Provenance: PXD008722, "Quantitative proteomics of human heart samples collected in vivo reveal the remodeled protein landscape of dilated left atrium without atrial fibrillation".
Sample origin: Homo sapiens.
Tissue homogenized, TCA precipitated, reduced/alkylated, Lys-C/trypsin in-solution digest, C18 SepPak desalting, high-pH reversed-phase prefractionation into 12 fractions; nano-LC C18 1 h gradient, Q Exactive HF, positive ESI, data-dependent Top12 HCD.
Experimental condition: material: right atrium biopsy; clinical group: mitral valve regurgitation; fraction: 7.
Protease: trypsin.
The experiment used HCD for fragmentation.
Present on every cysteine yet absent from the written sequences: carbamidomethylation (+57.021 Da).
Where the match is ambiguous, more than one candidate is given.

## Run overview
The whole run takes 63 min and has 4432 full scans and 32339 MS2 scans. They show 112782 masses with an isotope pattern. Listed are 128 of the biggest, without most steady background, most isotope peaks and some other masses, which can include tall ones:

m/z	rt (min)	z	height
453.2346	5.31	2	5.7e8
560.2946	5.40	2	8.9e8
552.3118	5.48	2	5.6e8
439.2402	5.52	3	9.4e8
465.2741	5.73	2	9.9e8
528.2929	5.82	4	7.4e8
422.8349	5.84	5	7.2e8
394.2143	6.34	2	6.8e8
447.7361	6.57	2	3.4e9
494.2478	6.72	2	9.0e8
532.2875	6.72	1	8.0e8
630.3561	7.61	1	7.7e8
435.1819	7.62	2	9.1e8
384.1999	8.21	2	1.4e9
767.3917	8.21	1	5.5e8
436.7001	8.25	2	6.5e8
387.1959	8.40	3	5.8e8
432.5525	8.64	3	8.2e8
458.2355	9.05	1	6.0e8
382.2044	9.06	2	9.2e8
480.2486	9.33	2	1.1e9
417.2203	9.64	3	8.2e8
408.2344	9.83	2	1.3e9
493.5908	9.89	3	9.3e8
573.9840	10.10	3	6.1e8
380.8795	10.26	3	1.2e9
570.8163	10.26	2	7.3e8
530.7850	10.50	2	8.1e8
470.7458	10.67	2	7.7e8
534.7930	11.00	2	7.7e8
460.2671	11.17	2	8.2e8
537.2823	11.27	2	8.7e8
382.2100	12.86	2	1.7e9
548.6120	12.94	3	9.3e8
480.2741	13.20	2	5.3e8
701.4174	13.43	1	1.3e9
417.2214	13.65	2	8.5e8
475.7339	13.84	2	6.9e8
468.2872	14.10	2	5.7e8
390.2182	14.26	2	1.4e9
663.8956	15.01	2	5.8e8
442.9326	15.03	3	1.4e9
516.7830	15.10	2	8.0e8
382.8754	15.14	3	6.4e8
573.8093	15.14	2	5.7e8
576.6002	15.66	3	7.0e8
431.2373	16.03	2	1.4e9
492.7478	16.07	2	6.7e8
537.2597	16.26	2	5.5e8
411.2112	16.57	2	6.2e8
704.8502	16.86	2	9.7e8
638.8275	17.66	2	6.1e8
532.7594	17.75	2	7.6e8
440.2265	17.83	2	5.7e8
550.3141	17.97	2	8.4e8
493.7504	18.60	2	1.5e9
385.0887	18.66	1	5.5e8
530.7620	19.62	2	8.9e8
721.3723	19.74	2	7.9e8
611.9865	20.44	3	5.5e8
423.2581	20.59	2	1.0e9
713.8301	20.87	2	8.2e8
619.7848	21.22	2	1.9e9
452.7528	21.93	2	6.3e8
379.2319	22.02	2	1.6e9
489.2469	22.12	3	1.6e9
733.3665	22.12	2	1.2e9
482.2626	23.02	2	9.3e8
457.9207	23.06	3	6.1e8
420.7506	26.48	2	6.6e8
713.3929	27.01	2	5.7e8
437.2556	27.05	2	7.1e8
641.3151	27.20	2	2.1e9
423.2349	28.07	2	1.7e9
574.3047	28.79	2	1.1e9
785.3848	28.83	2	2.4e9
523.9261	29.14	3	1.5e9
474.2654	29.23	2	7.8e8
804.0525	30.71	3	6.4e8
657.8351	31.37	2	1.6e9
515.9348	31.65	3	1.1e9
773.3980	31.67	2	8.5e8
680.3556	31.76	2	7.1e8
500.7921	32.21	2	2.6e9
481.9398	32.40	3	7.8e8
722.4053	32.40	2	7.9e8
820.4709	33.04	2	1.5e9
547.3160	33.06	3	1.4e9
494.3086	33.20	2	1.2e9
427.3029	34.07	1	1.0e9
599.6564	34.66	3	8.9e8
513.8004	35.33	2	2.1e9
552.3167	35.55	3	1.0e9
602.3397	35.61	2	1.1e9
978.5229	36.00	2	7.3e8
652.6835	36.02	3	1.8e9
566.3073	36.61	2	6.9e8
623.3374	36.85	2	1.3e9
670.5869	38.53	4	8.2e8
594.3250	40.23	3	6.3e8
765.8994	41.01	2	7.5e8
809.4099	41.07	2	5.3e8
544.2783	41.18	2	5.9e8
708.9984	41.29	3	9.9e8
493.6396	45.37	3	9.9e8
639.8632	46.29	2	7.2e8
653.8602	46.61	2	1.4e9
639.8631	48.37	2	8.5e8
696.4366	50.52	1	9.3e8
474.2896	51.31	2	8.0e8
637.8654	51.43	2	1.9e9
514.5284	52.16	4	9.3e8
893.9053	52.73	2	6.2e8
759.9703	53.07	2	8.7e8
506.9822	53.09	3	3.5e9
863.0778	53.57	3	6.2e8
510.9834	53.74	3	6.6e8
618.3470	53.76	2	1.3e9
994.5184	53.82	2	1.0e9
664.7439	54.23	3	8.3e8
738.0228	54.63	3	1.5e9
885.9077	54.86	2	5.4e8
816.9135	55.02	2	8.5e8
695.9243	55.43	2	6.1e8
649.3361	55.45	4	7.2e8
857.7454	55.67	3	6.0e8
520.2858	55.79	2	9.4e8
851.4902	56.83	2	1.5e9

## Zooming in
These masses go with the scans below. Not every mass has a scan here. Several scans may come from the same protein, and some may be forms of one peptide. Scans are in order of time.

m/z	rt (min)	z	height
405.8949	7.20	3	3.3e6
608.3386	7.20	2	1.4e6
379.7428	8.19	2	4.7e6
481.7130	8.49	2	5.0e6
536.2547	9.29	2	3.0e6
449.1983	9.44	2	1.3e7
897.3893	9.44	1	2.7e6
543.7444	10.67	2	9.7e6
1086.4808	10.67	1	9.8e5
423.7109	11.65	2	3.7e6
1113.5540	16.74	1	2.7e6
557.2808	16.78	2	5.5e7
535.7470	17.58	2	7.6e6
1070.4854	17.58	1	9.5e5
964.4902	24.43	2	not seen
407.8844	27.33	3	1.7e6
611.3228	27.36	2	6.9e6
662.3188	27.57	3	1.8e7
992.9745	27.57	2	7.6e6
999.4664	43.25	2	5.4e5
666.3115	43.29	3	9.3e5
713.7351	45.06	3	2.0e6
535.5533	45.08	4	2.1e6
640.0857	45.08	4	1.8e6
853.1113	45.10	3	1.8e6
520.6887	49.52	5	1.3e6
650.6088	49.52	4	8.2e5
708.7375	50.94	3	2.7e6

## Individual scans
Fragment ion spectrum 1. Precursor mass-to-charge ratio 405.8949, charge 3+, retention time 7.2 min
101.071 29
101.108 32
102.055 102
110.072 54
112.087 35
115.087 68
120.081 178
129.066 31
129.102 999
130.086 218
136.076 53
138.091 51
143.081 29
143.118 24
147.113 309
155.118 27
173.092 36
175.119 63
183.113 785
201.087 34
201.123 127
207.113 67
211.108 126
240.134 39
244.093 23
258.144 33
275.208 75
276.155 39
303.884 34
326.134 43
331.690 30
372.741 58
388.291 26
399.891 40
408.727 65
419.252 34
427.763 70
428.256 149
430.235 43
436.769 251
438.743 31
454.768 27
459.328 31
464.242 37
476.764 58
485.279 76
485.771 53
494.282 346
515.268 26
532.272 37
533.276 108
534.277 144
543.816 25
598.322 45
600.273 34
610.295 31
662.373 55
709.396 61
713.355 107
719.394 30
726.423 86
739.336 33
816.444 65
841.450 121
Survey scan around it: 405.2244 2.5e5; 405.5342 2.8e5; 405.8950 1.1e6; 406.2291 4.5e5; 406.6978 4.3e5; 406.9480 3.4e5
Fragment matches: 147.113 [y1 +K], 275.208 [y2 +K], 388.291 [y3 +L], 459.328 [y4 +A], 372.741 [y6 2+ +RE], 436.769 [y7 2+ +Q], 494.282 [y8 2+ +D], 543.816 [y9 2+ +V], 129.102 [y1-H2O], 130.086 [y1-NH3], 427.763 [y7-H2O 2+], 428.256 [y7-NH3 2+], 485.279 [y8-H2O 2+], 485.771 [y8-NH3 2+], 211.108 [b2-H2O], 326.134 [b3-H2O], 610.295 [b5-H2O], 739.336 [b6-H2O], 102.055 [a1], 201.123 [a2], 399.891 [prec-H2O 3+], 101.071 [imm. Q], 101.108 [imm. K], 112.087 [imm. R-NH3]
First choice: EVDQREALKK 99%

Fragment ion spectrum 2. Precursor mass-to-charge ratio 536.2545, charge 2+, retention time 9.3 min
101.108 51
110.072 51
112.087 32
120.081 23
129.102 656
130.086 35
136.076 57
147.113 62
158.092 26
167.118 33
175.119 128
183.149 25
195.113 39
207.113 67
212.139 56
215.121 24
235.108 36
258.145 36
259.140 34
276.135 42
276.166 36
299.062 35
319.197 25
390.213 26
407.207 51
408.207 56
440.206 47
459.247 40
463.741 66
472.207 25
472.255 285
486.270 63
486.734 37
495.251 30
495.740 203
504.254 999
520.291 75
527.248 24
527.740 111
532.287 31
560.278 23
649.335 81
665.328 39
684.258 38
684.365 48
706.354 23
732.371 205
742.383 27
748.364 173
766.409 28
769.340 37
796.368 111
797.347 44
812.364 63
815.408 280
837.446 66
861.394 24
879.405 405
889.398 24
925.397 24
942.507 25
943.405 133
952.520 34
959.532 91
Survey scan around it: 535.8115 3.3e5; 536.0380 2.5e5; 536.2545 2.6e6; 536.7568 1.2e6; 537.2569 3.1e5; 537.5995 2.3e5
Fragment matches: 175.119 [y1 +R], 276.166 [y2 +T], 407.207 [y3 +M], 520.291 [y4 +I], 649.335 [y5 +E], 796.368 [y6 +M[Oxidation]], 943.405 [y7 +M[Oxidation]], 472.207 [y7 2+], 276.135 [b2 +KM[Oxidation]], 158.092 [y1-NH3], 259.140 [y2-NH3], 732.371 [y6-CH4SO], 879.405 [y7-CH4SO], 925.397 [y7-H2O], 440.206 [y7-CH4SO 2+], 212.139 [b2-CH4SO], 101.108 [a1], 504.254 [prec-CH4SO 2+], 527.248 [prec-H2O 2+], 527.740 [prec-NH3 2+], 112.087 [imm. R-NH3]
First choice: KM[Oxidation]M[Oxidation]EIMTR 99%

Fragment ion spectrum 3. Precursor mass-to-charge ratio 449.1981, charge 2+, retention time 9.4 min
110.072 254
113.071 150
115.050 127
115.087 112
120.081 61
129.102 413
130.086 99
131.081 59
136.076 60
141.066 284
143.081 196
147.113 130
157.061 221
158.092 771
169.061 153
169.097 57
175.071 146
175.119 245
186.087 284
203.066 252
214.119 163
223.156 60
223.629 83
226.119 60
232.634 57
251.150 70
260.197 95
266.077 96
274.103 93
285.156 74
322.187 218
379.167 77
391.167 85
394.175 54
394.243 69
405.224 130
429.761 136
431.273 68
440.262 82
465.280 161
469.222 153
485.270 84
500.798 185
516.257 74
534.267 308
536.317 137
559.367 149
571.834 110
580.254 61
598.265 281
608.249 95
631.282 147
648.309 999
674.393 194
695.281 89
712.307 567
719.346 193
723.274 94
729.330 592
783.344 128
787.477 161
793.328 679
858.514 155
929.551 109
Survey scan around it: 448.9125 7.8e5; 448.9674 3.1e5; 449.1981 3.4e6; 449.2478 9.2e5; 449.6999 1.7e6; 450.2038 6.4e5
Fragment matches: 175.119 [y1 +R], 322.187 [y2 +F], 469.222 [y3 +M[Oxidation]], 598.265 [y4 +E], 712.307 [y5 +N], 783.344 [y6 +A], 186.087 [b2 +NA], 723.274 [b6], 405.224 [y3-CH4SO], 534.267 [y4-CH4SO], 580.254 [y4-H2O], 648.309 [y5-CH4SO], 695.281 [y5-NH3], 719.346 [y6-CH4SO], 169.061 [b2-NH3], 158.092 [a2], 120.081 [imm. F]
First choice: NANEM[Oxidation]FR 99%

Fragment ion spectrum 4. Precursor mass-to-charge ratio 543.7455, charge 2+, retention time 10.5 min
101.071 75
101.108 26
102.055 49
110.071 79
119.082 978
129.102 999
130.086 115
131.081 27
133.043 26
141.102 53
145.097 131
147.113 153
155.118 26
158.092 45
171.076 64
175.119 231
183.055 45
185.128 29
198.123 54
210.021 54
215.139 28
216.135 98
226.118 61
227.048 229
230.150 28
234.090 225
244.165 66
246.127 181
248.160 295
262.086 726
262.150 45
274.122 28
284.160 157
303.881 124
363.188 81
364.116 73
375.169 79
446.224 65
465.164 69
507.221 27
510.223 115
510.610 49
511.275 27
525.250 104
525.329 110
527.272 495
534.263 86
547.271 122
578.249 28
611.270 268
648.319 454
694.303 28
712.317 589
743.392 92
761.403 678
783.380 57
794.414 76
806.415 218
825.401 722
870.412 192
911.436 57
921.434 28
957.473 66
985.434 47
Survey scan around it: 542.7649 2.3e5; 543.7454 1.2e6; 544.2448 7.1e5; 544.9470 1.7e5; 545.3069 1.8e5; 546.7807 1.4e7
Fragment matches: 147.113 [y1 +K], 248.160 [y2 +T], 363.188 [y3 +D], 510.223 [y4 +M[Oxidation]], 611.270 [y5 +T], 712.317 [y6 +T], 825.401 [y7 +L], 985.434 [y8 +C], 262.086 [b2 +TC], 375.169 [b3 +L], 129.102 [y1-H2O], 130.086 [y1-NH3], 230.150 [y2-H2O], 446.224 [y4-CH4SO], 547.271 [y5-CH4SO], 648.319 [y6-CH4SO], 694.303 [y6-H2O], 761.403 [y7-CH4SO], 921.434 [y8-CH4SO], 234.090 [a2], 364.116 [int(TM[Oxidation]D)], 465.164 [int(TTM[Oxidation]D)], 101.108 [imm. K], 133.043 [imm. C(cam)]
First choice: TCLTTM[Oxidation]DTK 99%

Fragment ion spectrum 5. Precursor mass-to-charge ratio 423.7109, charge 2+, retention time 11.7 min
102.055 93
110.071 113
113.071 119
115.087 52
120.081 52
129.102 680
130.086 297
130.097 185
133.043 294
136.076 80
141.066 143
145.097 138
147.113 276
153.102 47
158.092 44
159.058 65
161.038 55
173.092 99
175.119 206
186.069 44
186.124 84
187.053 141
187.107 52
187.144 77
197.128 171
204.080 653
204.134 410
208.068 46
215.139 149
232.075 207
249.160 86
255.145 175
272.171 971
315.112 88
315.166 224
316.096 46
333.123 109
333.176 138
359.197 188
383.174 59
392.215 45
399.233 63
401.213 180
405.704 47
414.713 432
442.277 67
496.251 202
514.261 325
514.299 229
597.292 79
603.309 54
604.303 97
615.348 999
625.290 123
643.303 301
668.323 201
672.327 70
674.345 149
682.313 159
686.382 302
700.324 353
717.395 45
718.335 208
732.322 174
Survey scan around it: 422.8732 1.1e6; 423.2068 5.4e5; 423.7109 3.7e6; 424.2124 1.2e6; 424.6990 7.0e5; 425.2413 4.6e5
Fragment matches: 175.119 [y1 +R], 272.171 [y2 +P], 401.213 [y3 +E], 514.299 [y4 +L], 615.348 [y5 +T], 686.382 [y6 +A], 232.075 [b2 +CA], 333.123 [b3 +T], 158.092 [y1-NH3], 255.145 [y2-NH3], 315.112 [b3-H2O], 133.043 [a1], 204.080 [a2], 145.097 [int(AT-CO)], 173.092 [int(AT)], 187.144 [int(TL-CO)], 197.128 [int(TL-H2O)], 215.139 [int(TL)], 102.055 [imm. E]
First choice: CATLEPR 99%

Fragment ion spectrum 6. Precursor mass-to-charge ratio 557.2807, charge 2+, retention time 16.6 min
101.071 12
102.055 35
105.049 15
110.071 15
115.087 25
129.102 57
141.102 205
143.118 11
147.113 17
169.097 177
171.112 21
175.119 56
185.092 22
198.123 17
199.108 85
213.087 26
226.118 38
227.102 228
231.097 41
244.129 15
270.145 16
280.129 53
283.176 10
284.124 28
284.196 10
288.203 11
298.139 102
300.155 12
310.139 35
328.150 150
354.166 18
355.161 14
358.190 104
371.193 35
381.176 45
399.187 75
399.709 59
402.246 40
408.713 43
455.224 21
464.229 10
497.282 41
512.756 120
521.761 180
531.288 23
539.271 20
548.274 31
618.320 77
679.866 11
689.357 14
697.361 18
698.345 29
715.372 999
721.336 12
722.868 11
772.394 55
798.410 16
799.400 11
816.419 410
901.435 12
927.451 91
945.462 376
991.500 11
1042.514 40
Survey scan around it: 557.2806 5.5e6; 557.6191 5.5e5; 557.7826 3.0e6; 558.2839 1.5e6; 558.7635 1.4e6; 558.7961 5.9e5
Fragment matches: 175.119 [y1 +R], 288.203 [y2 +L], 402.246 [y3 +N], 531.288 [y4 +E], 618.320 [y5 +S], 715.372 [y6 +P], 358.190 [y6 2+], 816.419 [y7 +T], 408.713 [y7 2+], 945.462 [y8 +E], 1042.514 [y9 +P], 521.761 [y9 2+], 169.097 [b2 +AP], 298.139 [b3 +E], 399.187 [b4 +T], 697.361 [y6-H2O], 698.345 [y6-NH3], 798.410 [y7-H2O], 799.400 [y7-NH3], 399.709 [y7-H2O 2+], 927.451 [y8-H2O], 464.229 [y8-H2O 2+], 512.756 [y9-H2O 2+], 280.129 [b3-H2O], 381.176 [b4-H2O], 141.102 [a2], 270.145 [a3], 371.193 [a4], 548.274 [prec-H2O 2+], 171.112 [int(TP-CO)], 185.092 [int(PS)], 199.108 [int(TP)], 213.087 [int(ET-H2O)], 227.102 [int(PE)], 231.097 [int(ET)], 310.139 [int(PET-H2O)], 328.150 [int(PET)], 102.055 [imm. E]
First choice: APETPSENLR 99%

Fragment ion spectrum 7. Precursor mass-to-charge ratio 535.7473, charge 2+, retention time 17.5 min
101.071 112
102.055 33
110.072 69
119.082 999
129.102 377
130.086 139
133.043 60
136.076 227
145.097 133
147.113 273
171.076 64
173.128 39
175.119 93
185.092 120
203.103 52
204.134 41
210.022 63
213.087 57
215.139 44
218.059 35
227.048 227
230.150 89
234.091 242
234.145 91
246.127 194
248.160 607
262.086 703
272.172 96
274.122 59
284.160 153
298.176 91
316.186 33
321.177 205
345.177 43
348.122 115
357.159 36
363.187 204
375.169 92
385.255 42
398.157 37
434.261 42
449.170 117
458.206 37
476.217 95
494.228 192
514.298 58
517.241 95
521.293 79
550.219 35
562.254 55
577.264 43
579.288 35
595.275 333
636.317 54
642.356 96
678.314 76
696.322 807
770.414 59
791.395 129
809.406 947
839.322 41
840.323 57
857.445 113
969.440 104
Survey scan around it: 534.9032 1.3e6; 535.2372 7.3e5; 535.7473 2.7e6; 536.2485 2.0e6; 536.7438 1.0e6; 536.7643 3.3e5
Relative to scan 4, the neutral mass is about 16.00 Da lighter. Recurring here: scan 4's b2, b3, y1, y2 and y3. Shifted by that mass: that scan's y4 to 494.228, y5 to 595.275, y6 to 696.322, y7 to 809.406, y8 to 969.440.
Fragment matches: 147.113 [y1 +K], 248.160 [y2 +T], 363.187 [y3 +D], 494.228 [y4 +M], 595.275 [y5 +T], 696.322 [y6 +T], 809.406 [y7 +L], 969.440 [y8 +C], 262.086 [b2 +TC], 375.169 [b3 +L], 476.217 [b4 +T], 577.264 [b5 +T], 129.102 [y1-H2O], 130.086 [y1-NH3], 230.150 [y2-H2O], 345.177 [y3-H2O], 678.314 [y6-H2O], 791.395 [y7-H2O], 357.159 [b3-H2O], 458.206 [b4-H2O], 234.091 [a2], 185.092 [int(TT-H2O)], 203.103 [int(TT)], 215.139 [int(LT)], 246.127 [int(CL-CO)], 274.122 [int(CL)], 298.176 [int(LTT-H2O)], 316.186 [int(LTT)], 348.122 [int(TMD)], 449.170 [int(TTMD)], 133.043 [imm. C(cam)]
First choice: TCLTTMDTK 99%

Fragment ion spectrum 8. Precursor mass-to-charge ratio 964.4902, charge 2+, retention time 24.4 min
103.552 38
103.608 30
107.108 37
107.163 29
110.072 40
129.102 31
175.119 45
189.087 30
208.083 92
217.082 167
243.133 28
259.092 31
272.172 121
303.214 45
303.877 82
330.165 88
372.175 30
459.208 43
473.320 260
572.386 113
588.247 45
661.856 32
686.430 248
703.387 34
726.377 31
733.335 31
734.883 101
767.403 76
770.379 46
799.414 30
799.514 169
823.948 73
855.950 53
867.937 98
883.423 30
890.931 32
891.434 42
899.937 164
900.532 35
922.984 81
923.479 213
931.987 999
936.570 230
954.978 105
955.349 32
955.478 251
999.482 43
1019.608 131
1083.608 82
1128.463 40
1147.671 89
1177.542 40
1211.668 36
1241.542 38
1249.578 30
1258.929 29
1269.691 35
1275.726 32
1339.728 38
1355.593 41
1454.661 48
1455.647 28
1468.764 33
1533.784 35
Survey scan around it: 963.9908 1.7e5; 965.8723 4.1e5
Fragment matches: 303.214 [y2 +RK], 473.320 [y4 +GL], 572.386 [y5 +V], 686.430 [y6 +N], 799.514 [y7 +L], 936.570 [y8 +H], 1083.608 [y9 +M[Oxidation]], 1211.668 [y10 +Q], 1339.728 [y11 +Q], 1468.764 [y12 +E], 734.883 [y12 2+], 799.414 [y13 2+ +E], 855.950 [y14 2+ +L], 217.082 [b2 +SE], 330.165 [b3 +L], 459.208 [b4 +E], 588.247 [b5 +E], 1128.463 [b9], 1241.542 [b10 +L], 1355.593 [b11 +N], 1454.661 [b12 +V], 890.931 [b15 2+ +GLR], 129.102 [y1-H2O], 1019.608 [y9-CH4SO], 1147.671 [y10-CH4SO], 1275.726 [y11-CH4SO], 661.856 [y11-NH3 2+], 726.377 [y12-NH3 2+], 823.948 [y14-CH4SO 2+], 1177.542 [b10-CH4SO], 189.087 [a2], 931.987 [prec-CH4SO 2+], 954.978 [prec-H2O 2+], 955.478 [prec-NH3 2+], 243.133 [int(EL)], 259.092 [int(EE)], 372.175 [int(ELE)], 110.072 [imm. H], 891.434 [b15 2+ iso1]
First choice: SELEEQQM[Oxidation]HLNVGLRK via the M+1 peak 99%

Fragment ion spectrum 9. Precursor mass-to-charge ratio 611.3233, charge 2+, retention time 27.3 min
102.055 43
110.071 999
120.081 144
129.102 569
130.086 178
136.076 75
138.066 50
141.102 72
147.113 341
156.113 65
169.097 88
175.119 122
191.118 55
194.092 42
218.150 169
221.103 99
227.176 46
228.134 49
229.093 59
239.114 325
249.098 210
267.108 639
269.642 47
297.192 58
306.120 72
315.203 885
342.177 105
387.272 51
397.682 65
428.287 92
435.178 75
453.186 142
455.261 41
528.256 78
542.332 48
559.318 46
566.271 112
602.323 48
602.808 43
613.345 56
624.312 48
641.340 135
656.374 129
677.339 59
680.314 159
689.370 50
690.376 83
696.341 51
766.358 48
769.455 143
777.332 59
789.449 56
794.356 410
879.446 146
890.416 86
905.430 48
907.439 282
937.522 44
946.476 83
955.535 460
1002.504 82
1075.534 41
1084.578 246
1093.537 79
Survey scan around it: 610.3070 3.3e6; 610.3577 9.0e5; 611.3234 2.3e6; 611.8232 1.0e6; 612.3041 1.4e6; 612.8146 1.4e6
Fragment matches: 147.113 [y1 +K], 218.150 [y2 +A], 315.203 [y3 +P], 428.287 [y4 +L], 542.332 [y5 +N], 656.374 [y6 +N], 769.455 [y7 +L], 955.535 [y8 +W], 1084.578 [y9 +E], 267.108 [b2 +HE], 453.186 [b3 +W], 566.271 [b4 +L], 680.314 [b5 +N], 794.356 [b6 +N], 397.682 [b6 2+], 907.439 [b7 +L], 1075.534 [b9 +PA], 129.102 [y1-H2O], 130.086 [y1-NH3], 297.192 [y3-H2O], 249.098 [b2-H2O], 435.178 [b3-H2O], 777.332 [b6-NH3], 890.416 [b7-NH3], 239.114 [a2], 766.358 [a6], 879.446 [a7], 602.323 [prec-H2O 2+], 602.808 [prec-NH3 2+], 141.102 [int(PA-CO)], 169.097 [int(PA)], 228.134 [int(LN)], 229.093 [int(NN)], 342.177 [int(LNN)], 455.261 [int(LNNL)], 528.256 [int(WLNN)], 102.055 [imm. E], 110.071 [imm. H]
First choice: HEWLNNLPAK 99%

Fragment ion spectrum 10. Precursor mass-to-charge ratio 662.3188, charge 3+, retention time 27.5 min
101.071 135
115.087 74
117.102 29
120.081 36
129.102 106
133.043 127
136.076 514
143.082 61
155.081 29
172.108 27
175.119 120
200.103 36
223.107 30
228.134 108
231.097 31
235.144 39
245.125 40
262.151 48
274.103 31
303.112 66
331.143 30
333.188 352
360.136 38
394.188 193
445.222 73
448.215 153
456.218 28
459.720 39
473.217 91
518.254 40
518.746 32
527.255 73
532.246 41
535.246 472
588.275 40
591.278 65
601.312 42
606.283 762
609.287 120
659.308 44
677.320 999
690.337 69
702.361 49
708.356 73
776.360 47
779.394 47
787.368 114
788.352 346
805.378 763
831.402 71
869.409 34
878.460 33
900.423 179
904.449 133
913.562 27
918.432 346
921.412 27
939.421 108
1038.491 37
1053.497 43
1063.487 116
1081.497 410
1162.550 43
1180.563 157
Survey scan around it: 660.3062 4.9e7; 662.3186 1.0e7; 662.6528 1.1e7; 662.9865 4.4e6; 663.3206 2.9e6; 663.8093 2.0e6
Fragment matches: 175.119 [y1 +R], 262.151 [y2 +S], 333.188 [y3 +A], 448.215 [y4 +D], 535.246 [y5 +S], 606.283 [y6 +A], 677.320 [y7 +A], 805.378 [y8 +Q], 904.449 [y9 +V], 143.082 [b2 +AA], 303.112 [b3 +C], 360.136 [b4 +G], 473.217 [b5 +L], 601.312 [b6 +K], 702.361 [b7 +T], 831.402 [b8 +E], 918.432 [b9 +S], 459.720 [b9 2+], 1081.497 [b10 +Y], 1180.563 [b11 +V], 690.337 [b13 2+ +QA], 245.125 [y2-NH3], 588.275 [y6-H2O], 659.308 [y7-H2O], 787.368 [y8-H2O], 788.352 [y8-NH3], 394.188 [y8-H2O 2+], 900.423 [b9-H2O], 1063.487 [b10-H2O], 532.246 [b10-H2O 2+], 1162.550 [b11-H2O], 115.087 [a2], 445.222 [a5], 1053.497 [a10], 172.108 [int(QA-CO)], 200.103 [int(QA)], 228.134 [int(VQ)], 231.097 [int(TE)], 274.103 [int(ASD)], 331.143 [int(CGL)], 101.071 [imm. Q], 133.043 [imm. C(cam)], 136.076 [imm. Y]
First choice: AACGLKTESYVQAASDASR 99%

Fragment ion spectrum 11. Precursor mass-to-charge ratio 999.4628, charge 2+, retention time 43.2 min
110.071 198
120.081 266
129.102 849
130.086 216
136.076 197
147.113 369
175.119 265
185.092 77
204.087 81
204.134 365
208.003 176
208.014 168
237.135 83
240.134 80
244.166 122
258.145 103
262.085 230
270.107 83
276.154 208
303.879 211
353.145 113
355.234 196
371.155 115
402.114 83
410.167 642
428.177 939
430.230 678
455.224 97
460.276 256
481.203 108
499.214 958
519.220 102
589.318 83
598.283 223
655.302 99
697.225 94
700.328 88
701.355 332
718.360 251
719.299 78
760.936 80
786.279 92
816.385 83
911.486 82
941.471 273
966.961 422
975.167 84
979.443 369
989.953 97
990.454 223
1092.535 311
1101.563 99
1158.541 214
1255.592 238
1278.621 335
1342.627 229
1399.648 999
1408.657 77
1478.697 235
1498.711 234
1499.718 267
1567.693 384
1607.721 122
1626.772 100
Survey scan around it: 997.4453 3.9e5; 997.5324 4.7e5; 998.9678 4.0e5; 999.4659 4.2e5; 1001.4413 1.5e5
Fragment matches: 147.113 [y1 +K], 276.154 [y2 +E], 460.276 [y4 +AL], 589.318 [y5 +E], 718.360 [y6 +E], 1278.621 [y11], 1478.697 [y13 +AE], 262.085 [b2 +M[Oxidation]N], 519.220 [b4 +KE], 719.299 [b6 +AE], 129.102 [y1-H2O], 130.086 [y1-NH3], 258.145 [y2-H2O], 455.224 [b4-CH4SO], 655.302 [b6-CH4SO], 966.961 [prec-CH4SO 2+], 989.953 [prec-H2O 2+], 990.454 [prec-NH3 2+], 120.081 [imm. F]
First choice: M[Oxidation]NKEAEGEQFVEEALEK via the M+1 peak 99%

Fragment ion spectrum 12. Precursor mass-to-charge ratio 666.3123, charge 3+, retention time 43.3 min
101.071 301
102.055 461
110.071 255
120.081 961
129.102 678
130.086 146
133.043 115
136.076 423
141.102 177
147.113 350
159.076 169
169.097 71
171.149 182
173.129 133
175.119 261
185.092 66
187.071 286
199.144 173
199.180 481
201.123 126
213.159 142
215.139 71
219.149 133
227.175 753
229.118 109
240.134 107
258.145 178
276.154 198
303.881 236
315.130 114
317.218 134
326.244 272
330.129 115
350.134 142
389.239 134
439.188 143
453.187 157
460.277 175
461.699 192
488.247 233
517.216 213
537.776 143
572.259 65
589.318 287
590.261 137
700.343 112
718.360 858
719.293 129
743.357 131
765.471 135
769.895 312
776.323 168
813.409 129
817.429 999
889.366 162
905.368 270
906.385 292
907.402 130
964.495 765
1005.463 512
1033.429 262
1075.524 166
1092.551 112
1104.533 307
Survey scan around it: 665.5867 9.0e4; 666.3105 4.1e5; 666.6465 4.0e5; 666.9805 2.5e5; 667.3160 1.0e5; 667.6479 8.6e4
Fragment matches: 147.113 [y1 +K], 276.154 [y2 +E], 389.239 [y3 +L], 460.277 [y4 +A], 589.318 [y5 +E], 718.360 [y6 +E], 817.429 [y7 +V], 964.495 [y8 +F], 1092.551 [y9 +Q], 590.261 [b5], 776.323 [b7 +EG], 905.368 [b8 +E], 453.187 [b8 2+], 1033.429 [b9 +Q], 517.216 [b9 2+], 129.102 [y1-H2O], 130.086 [y1-NH3], 258.145 [y2-H2O], 700.343 [y6-H2O], 1075.524 [y9-NH3], 537.776 [y9-H2O 2+], 159.076 [int(EG-CO)], 187.071 [int(EG)], 201.123 [int(VE-CO)], 229.118 [int(VE)], 315.130 [int(GEQ)], 330.129 [int(EAE)], 101.071 [imm. Q], 102.055 [imm. E], 120.081 [imm. F]
First choice: M[Oxidation]NKEAEGEQFVEEALEK 99%

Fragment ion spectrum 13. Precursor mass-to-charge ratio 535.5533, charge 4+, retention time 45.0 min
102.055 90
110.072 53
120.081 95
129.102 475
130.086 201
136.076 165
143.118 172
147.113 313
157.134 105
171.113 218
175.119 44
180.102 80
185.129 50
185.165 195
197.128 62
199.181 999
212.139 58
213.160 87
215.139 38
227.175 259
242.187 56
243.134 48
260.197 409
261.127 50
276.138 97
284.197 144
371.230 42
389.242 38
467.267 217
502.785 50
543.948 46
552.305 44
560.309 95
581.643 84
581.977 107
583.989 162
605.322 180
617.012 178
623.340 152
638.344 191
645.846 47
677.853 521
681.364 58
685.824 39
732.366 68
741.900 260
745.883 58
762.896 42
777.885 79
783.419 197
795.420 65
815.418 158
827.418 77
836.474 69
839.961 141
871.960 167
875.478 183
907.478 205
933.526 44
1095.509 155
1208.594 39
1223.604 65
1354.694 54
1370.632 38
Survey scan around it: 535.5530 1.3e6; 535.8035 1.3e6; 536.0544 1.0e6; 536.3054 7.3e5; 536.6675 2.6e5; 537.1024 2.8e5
Fragment matches: 147.113 [y1 +K], 260.197 [y2 +L], 389.242 [y3 +E], 552.305 [y4 +Y], 623.340 [y5 +A], 1354.694 [y11], 677.853 [y11 2+], 741.900 [y12 2+ +K], 815.418 [y13 2+ +M[Oxidation]], 543.948 [y13 3+], 871.960 [y14 2+ +L], 581.643 [y14 3+], 907.478 [y15 2+ +A], 605.322 [y15 3+], 638.344 [y16 3+ +V], 227.175 [b2 +LI], 129.102 [y1-H2O], 130.086 [y1-NH3], 242.187 [y2-H2O], 371.230 [y3-H2O], 783.419 [y13-CH4SO 2+], 839.961 [y14-CH4SO 2+], 875.478 [y15-CH4SO 2+], 199.181 [a2], 143.118 [int(VA-CO)], 157.134 [int(AL-CO)], 171.113 [int(VA)], 185.129 [int(AL)], 185.165 [int(IV-CO)], 213.160 [int(IV)], 215.139 [int(EL-CO)], 243.134 [int(EL)], 261.127 [int(LM[Oxidation])], 276.138 [int(M[Oxidation]K)], 284.197 [int(IVA)], 732.366 [int(PSRLYD)], 102.055 [imm. E], 136.076 [imm. Y], 581.977 [y14 3+ iso1]
First choice: LIVALM[Oxidation]KPSRLYDAYELK 99%

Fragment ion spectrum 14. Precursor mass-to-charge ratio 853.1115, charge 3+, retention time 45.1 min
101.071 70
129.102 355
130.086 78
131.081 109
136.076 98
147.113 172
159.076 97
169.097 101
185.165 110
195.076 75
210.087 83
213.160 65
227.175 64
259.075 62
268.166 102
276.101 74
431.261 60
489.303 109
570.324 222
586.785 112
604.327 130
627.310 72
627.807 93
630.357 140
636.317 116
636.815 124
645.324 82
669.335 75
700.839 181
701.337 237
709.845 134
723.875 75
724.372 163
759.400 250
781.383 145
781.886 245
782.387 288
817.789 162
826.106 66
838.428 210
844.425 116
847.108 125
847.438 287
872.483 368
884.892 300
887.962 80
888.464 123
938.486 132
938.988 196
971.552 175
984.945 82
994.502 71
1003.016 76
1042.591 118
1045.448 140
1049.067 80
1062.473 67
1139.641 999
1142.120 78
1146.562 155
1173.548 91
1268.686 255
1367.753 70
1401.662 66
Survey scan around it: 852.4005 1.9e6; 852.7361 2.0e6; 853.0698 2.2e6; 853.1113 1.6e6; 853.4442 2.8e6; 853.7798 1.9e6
Fragment matches: 147.113 [y1 +K], 431.261 [y4 +NAV], 630.357 [y6 +AQ], 759.400 [y7 +E], 872.483 [y8 +I], 971.552 [y9 +V], 1042.591 [y10 +A], 1139.641 [y11 +P], 570.324 [y11 2+], 1268.686 [y12 +E], 1367.753 [y13 +V], 276.101 [b2 +QM[Oxidation]], 1062.473 [b9], 645.324 [b11 2+ +KV], 709.845 [b12 2+ +E], 129.102 [y1-H2O], 130.086 [y1-NH3], 259.075 [b2-NH3], 1045.448 [b9-NH3], 1173.548 [b10-NH3], 586.785 [b10-H2O 2+], 636.317 [b11-H2O 2+], 636.815 [b11-NH3 2+], 1401.662 [b12-NH3], 700.839 [b12-H2O 2+], 101.071 [a1], 847.108 [prec-H2O 3+], 847.438 [prec-NH3 3+], 169.097 [int(PA)], 185.165 [int(VI-CO)], 213.160 [int(VI)], 268.166 [int(PAV)], 701.337 [b12-H2O 2+ iso1]
First choice: QM[Oxidation]SVKEDLDKVEPAVIEAQNAVK 99%

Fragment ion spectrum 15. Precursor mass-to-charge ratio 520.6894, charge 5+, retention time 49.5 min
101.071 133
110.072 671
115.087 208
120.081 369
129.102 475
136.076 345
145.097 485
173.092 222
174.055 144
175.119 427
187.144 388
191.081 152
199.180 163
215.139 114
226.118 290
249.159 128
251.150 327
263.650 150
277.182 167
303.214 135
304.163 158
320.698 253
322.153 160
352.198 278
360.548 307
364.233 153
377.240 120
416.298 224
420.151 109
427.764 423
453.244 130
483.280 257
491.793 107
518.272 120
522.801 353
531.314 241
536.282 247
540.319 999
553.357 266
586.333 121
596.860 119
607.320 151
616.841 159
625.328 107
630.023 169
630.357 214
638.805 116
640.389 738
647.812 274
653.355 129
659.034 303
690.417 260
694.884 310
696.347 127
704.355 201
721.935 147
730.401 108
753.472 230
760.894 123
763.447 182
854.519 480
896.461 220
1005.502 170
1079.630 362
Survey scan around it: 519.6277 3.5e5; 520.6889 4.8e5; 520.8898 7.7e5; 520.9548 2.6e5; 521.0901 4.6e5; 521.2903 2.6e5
Fragment matches: 175.119 [y1 +R], 303.214 [y2 +K], 416.298 [y3 +L], 553.357 [y4 +H], 277.182 [y4 2+], 640.389 [y5 +S], 320.698 [y5 2+], 753.472 [y6 +L], 377.240 [y6 2+], 854.519 [y7 +T], 427.764 [y7 2+], 491.793 [y8 2+ +Q], 1079.630 [y9 +P], 540.319 [y9 2+], 360.548 [y9 3+], 596.860 [y10 2+ +I], 721.935 [y12 2+ +HL], 630.023 [y15 3+ +NW[Dioxidation]L], 659.034 [y16 3+ +S], 215.139 [b2 +TL], 352.198 [b3 +H], 453.244 [b4 +T], 625.328 [b6 +TA], 647.812 [b11 2+], 704.355 [b12 2+ +L], 760.894 [b13 2+ +I], 483.280 [y8-NH3 2+], 531.314 [y9-H2O 2+], 536.282 [b5-H2O], 607.320 [b6-H2O], 304.163 [b6-H2O 2+], 638.805 [b11-H2O 2+], 187.144 [a2], 145.097 [int(TA-CO)], 173.092 [int(TA)], 226.118 [int(PQ)], 251.150 [int(LH)], 364.233 [int(LHL)], 420.151 [int(SNW[Dioxidation])], 101.071 [imm. Q], 110.072 [imm. H], 630.357 [y15 3+ iso1]
First choice: TLHTTASNW[Dioxidation]LHLIPQTLSHLKR 85%

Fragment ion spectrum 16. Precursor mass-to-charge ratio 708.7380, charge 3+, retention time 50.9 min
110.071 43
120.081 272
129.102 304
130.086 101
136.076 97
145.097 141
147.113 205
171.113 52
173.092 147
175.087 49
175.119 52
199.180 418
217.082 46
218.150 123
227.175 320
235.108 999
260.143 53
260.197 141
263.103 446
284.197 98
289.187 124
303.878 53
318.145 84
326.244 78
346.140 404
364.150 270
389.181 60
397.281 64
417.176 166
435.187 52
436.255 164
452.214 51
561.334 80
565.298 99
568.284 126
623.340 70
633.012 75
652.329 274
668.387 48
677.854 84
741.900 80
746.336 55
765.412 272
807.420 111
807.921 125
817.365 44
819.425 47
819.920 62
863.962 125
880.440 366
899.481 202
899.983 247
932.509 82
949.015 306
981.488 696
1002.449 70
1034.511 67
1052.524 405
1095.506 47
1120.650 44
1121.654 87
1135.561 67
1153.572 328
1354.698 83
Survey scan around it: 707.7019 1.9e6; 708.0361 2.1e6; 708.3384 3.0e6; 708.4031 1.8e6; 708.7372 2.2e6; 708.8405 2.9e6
Fragment matches: 147.113 [y1 +K], 260.197 [y2 +L], 623.340 [y5 +AYE], 1354.698 [y11], 677.854 [y11 2+], 741.900 [y12 2+ +K], 807.420 [y13 2+ +M], 863.962 [y14 2+ +L], 899.481 [y15 2+ +A], 949.015 [y16 2+ +V], 633.012 [y16 3+], 227.175 [b2 +LI], 326.244 [b3 +V], 397.281 [b4 +A], 932.509 [b16 2+], 129.102 [y1-H2O], 130.086 [y1-NH3], 199.180 [a2], 284.197 [int(IVA)], 346.140 [int(AYE-H2O)], 364.150 [int(AYE)], 136.076 [imm. Y], 807.921 [y13 2+ iso1], 899.983 [y15 2+ iso1]
First choice: LIVALMKPSRLYDAYELK via the M+1 peak 99%

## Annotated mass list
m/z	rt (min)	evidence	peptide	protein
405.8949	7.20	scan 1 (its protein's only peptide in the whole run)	EVDQREALKK	TRIP10 (rests on one peptide)
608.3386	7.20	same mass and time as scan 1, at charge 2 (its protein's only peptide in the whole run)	EVDQREALKK	TRIP10 (rests on one peptide)
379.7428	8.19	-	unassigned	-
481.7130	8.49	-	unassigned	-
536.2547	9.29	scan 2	KM[Oxidation]M[Oxidation]EIMTR	RPS3A
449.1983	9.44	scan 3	NANEM[Oxidation]FR	DYNC1H1
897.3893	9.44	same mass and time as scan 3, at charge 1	NANEM[Oxidation]FR	DYNC1H1
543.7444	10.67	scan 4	TCLTTM[Oxidation]DTK	MYLK3
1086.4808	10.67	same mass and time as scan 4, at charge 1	TCLTTM[Oxidation]DTK	MYLK3
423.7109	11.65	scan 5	CATLEPR	UNC45B
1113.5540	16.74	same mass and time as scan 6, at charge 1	APETPSENLR	MYLK3
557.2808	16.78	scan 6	APETPSENLR	MYLK3
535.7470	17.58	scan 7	TCLTTMDTK	MYLK3
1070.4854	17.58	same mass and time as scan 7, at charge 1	TCLTTMDTK	MYLK3
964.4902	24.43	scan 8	SELEEQQM[Oxidation]HLNVGLRK via the M+1 peak	DYNC1H1
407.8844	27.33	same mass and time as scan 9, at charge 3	HEWLNNLPAK	MYLK3
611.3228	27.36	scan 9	HEWLNNLPAK	MYLK3
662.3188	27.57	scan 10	AACGLKTESYVQAASDASR	UNC45B
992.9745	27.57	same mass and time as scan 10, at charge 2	AACGLKTESYVQAASDASR	UNC45B
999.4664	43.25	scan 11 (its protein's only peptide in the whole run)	M[Oxidation]NKEAEGEQFVEEALEK via the M+1 peak	IFIT3 (rests on one peptide)
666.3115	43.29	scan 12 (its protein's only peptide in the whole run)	M[Oxidation]NKEAEGEQFVEEALEK	IFIT3 (rests on one peptide)
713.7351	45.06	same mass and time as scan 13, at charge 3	LIVALM[Oxidation]KPSRLYDAYELK	ANXA5
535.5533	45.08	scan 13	LIVALM[Oxidation]KPSRLYDAYELK	ANXA5
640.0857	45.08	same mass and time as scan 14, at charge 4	QM[Oxidation]SVKEDLDKVEPAVIEAQNAVK	DYNC1H1
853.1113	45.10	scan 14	QM[Oxidation]SVKEDLDKVEPAVIEAQNAVK	DYNC1H1
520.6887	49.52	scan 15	TLHTTASNW[Dioxidation]LHLIPQTLSHLKR	DYNC1H1
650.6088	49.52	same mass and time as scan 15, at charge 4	TLHTTASNW[Dioxidation]LHLIPQTLSHLKR	DYNC1H1
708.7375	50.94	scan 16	LIVALMKPSRLYDAYELK via the M+1 peak	ANXA5

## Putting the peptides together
- Scans 3, 8, 14 and 15: 4 peptides of Cytoplasmic dynein 1 heavy chain 1 (DYNC1H1, Q14204). These scans cover residues 577-583, 3192-3207, 3275-3297 and 4379-4400 of its 4646 residues.
- Scans 4, 6, 7 and 9: 3 peptides of Myosin light chain kinase 3 (MYLK3, Q32MK0). These scans cover residues 20-28, 250-259 and 767-776 of its 819 residues.
- Scans 5 and 10: 2 peptides of Protein unc-45 homolog B (UNC45B, Q8IWX7). These scans cover residues 50-68 and 103-109 of its 931 residues.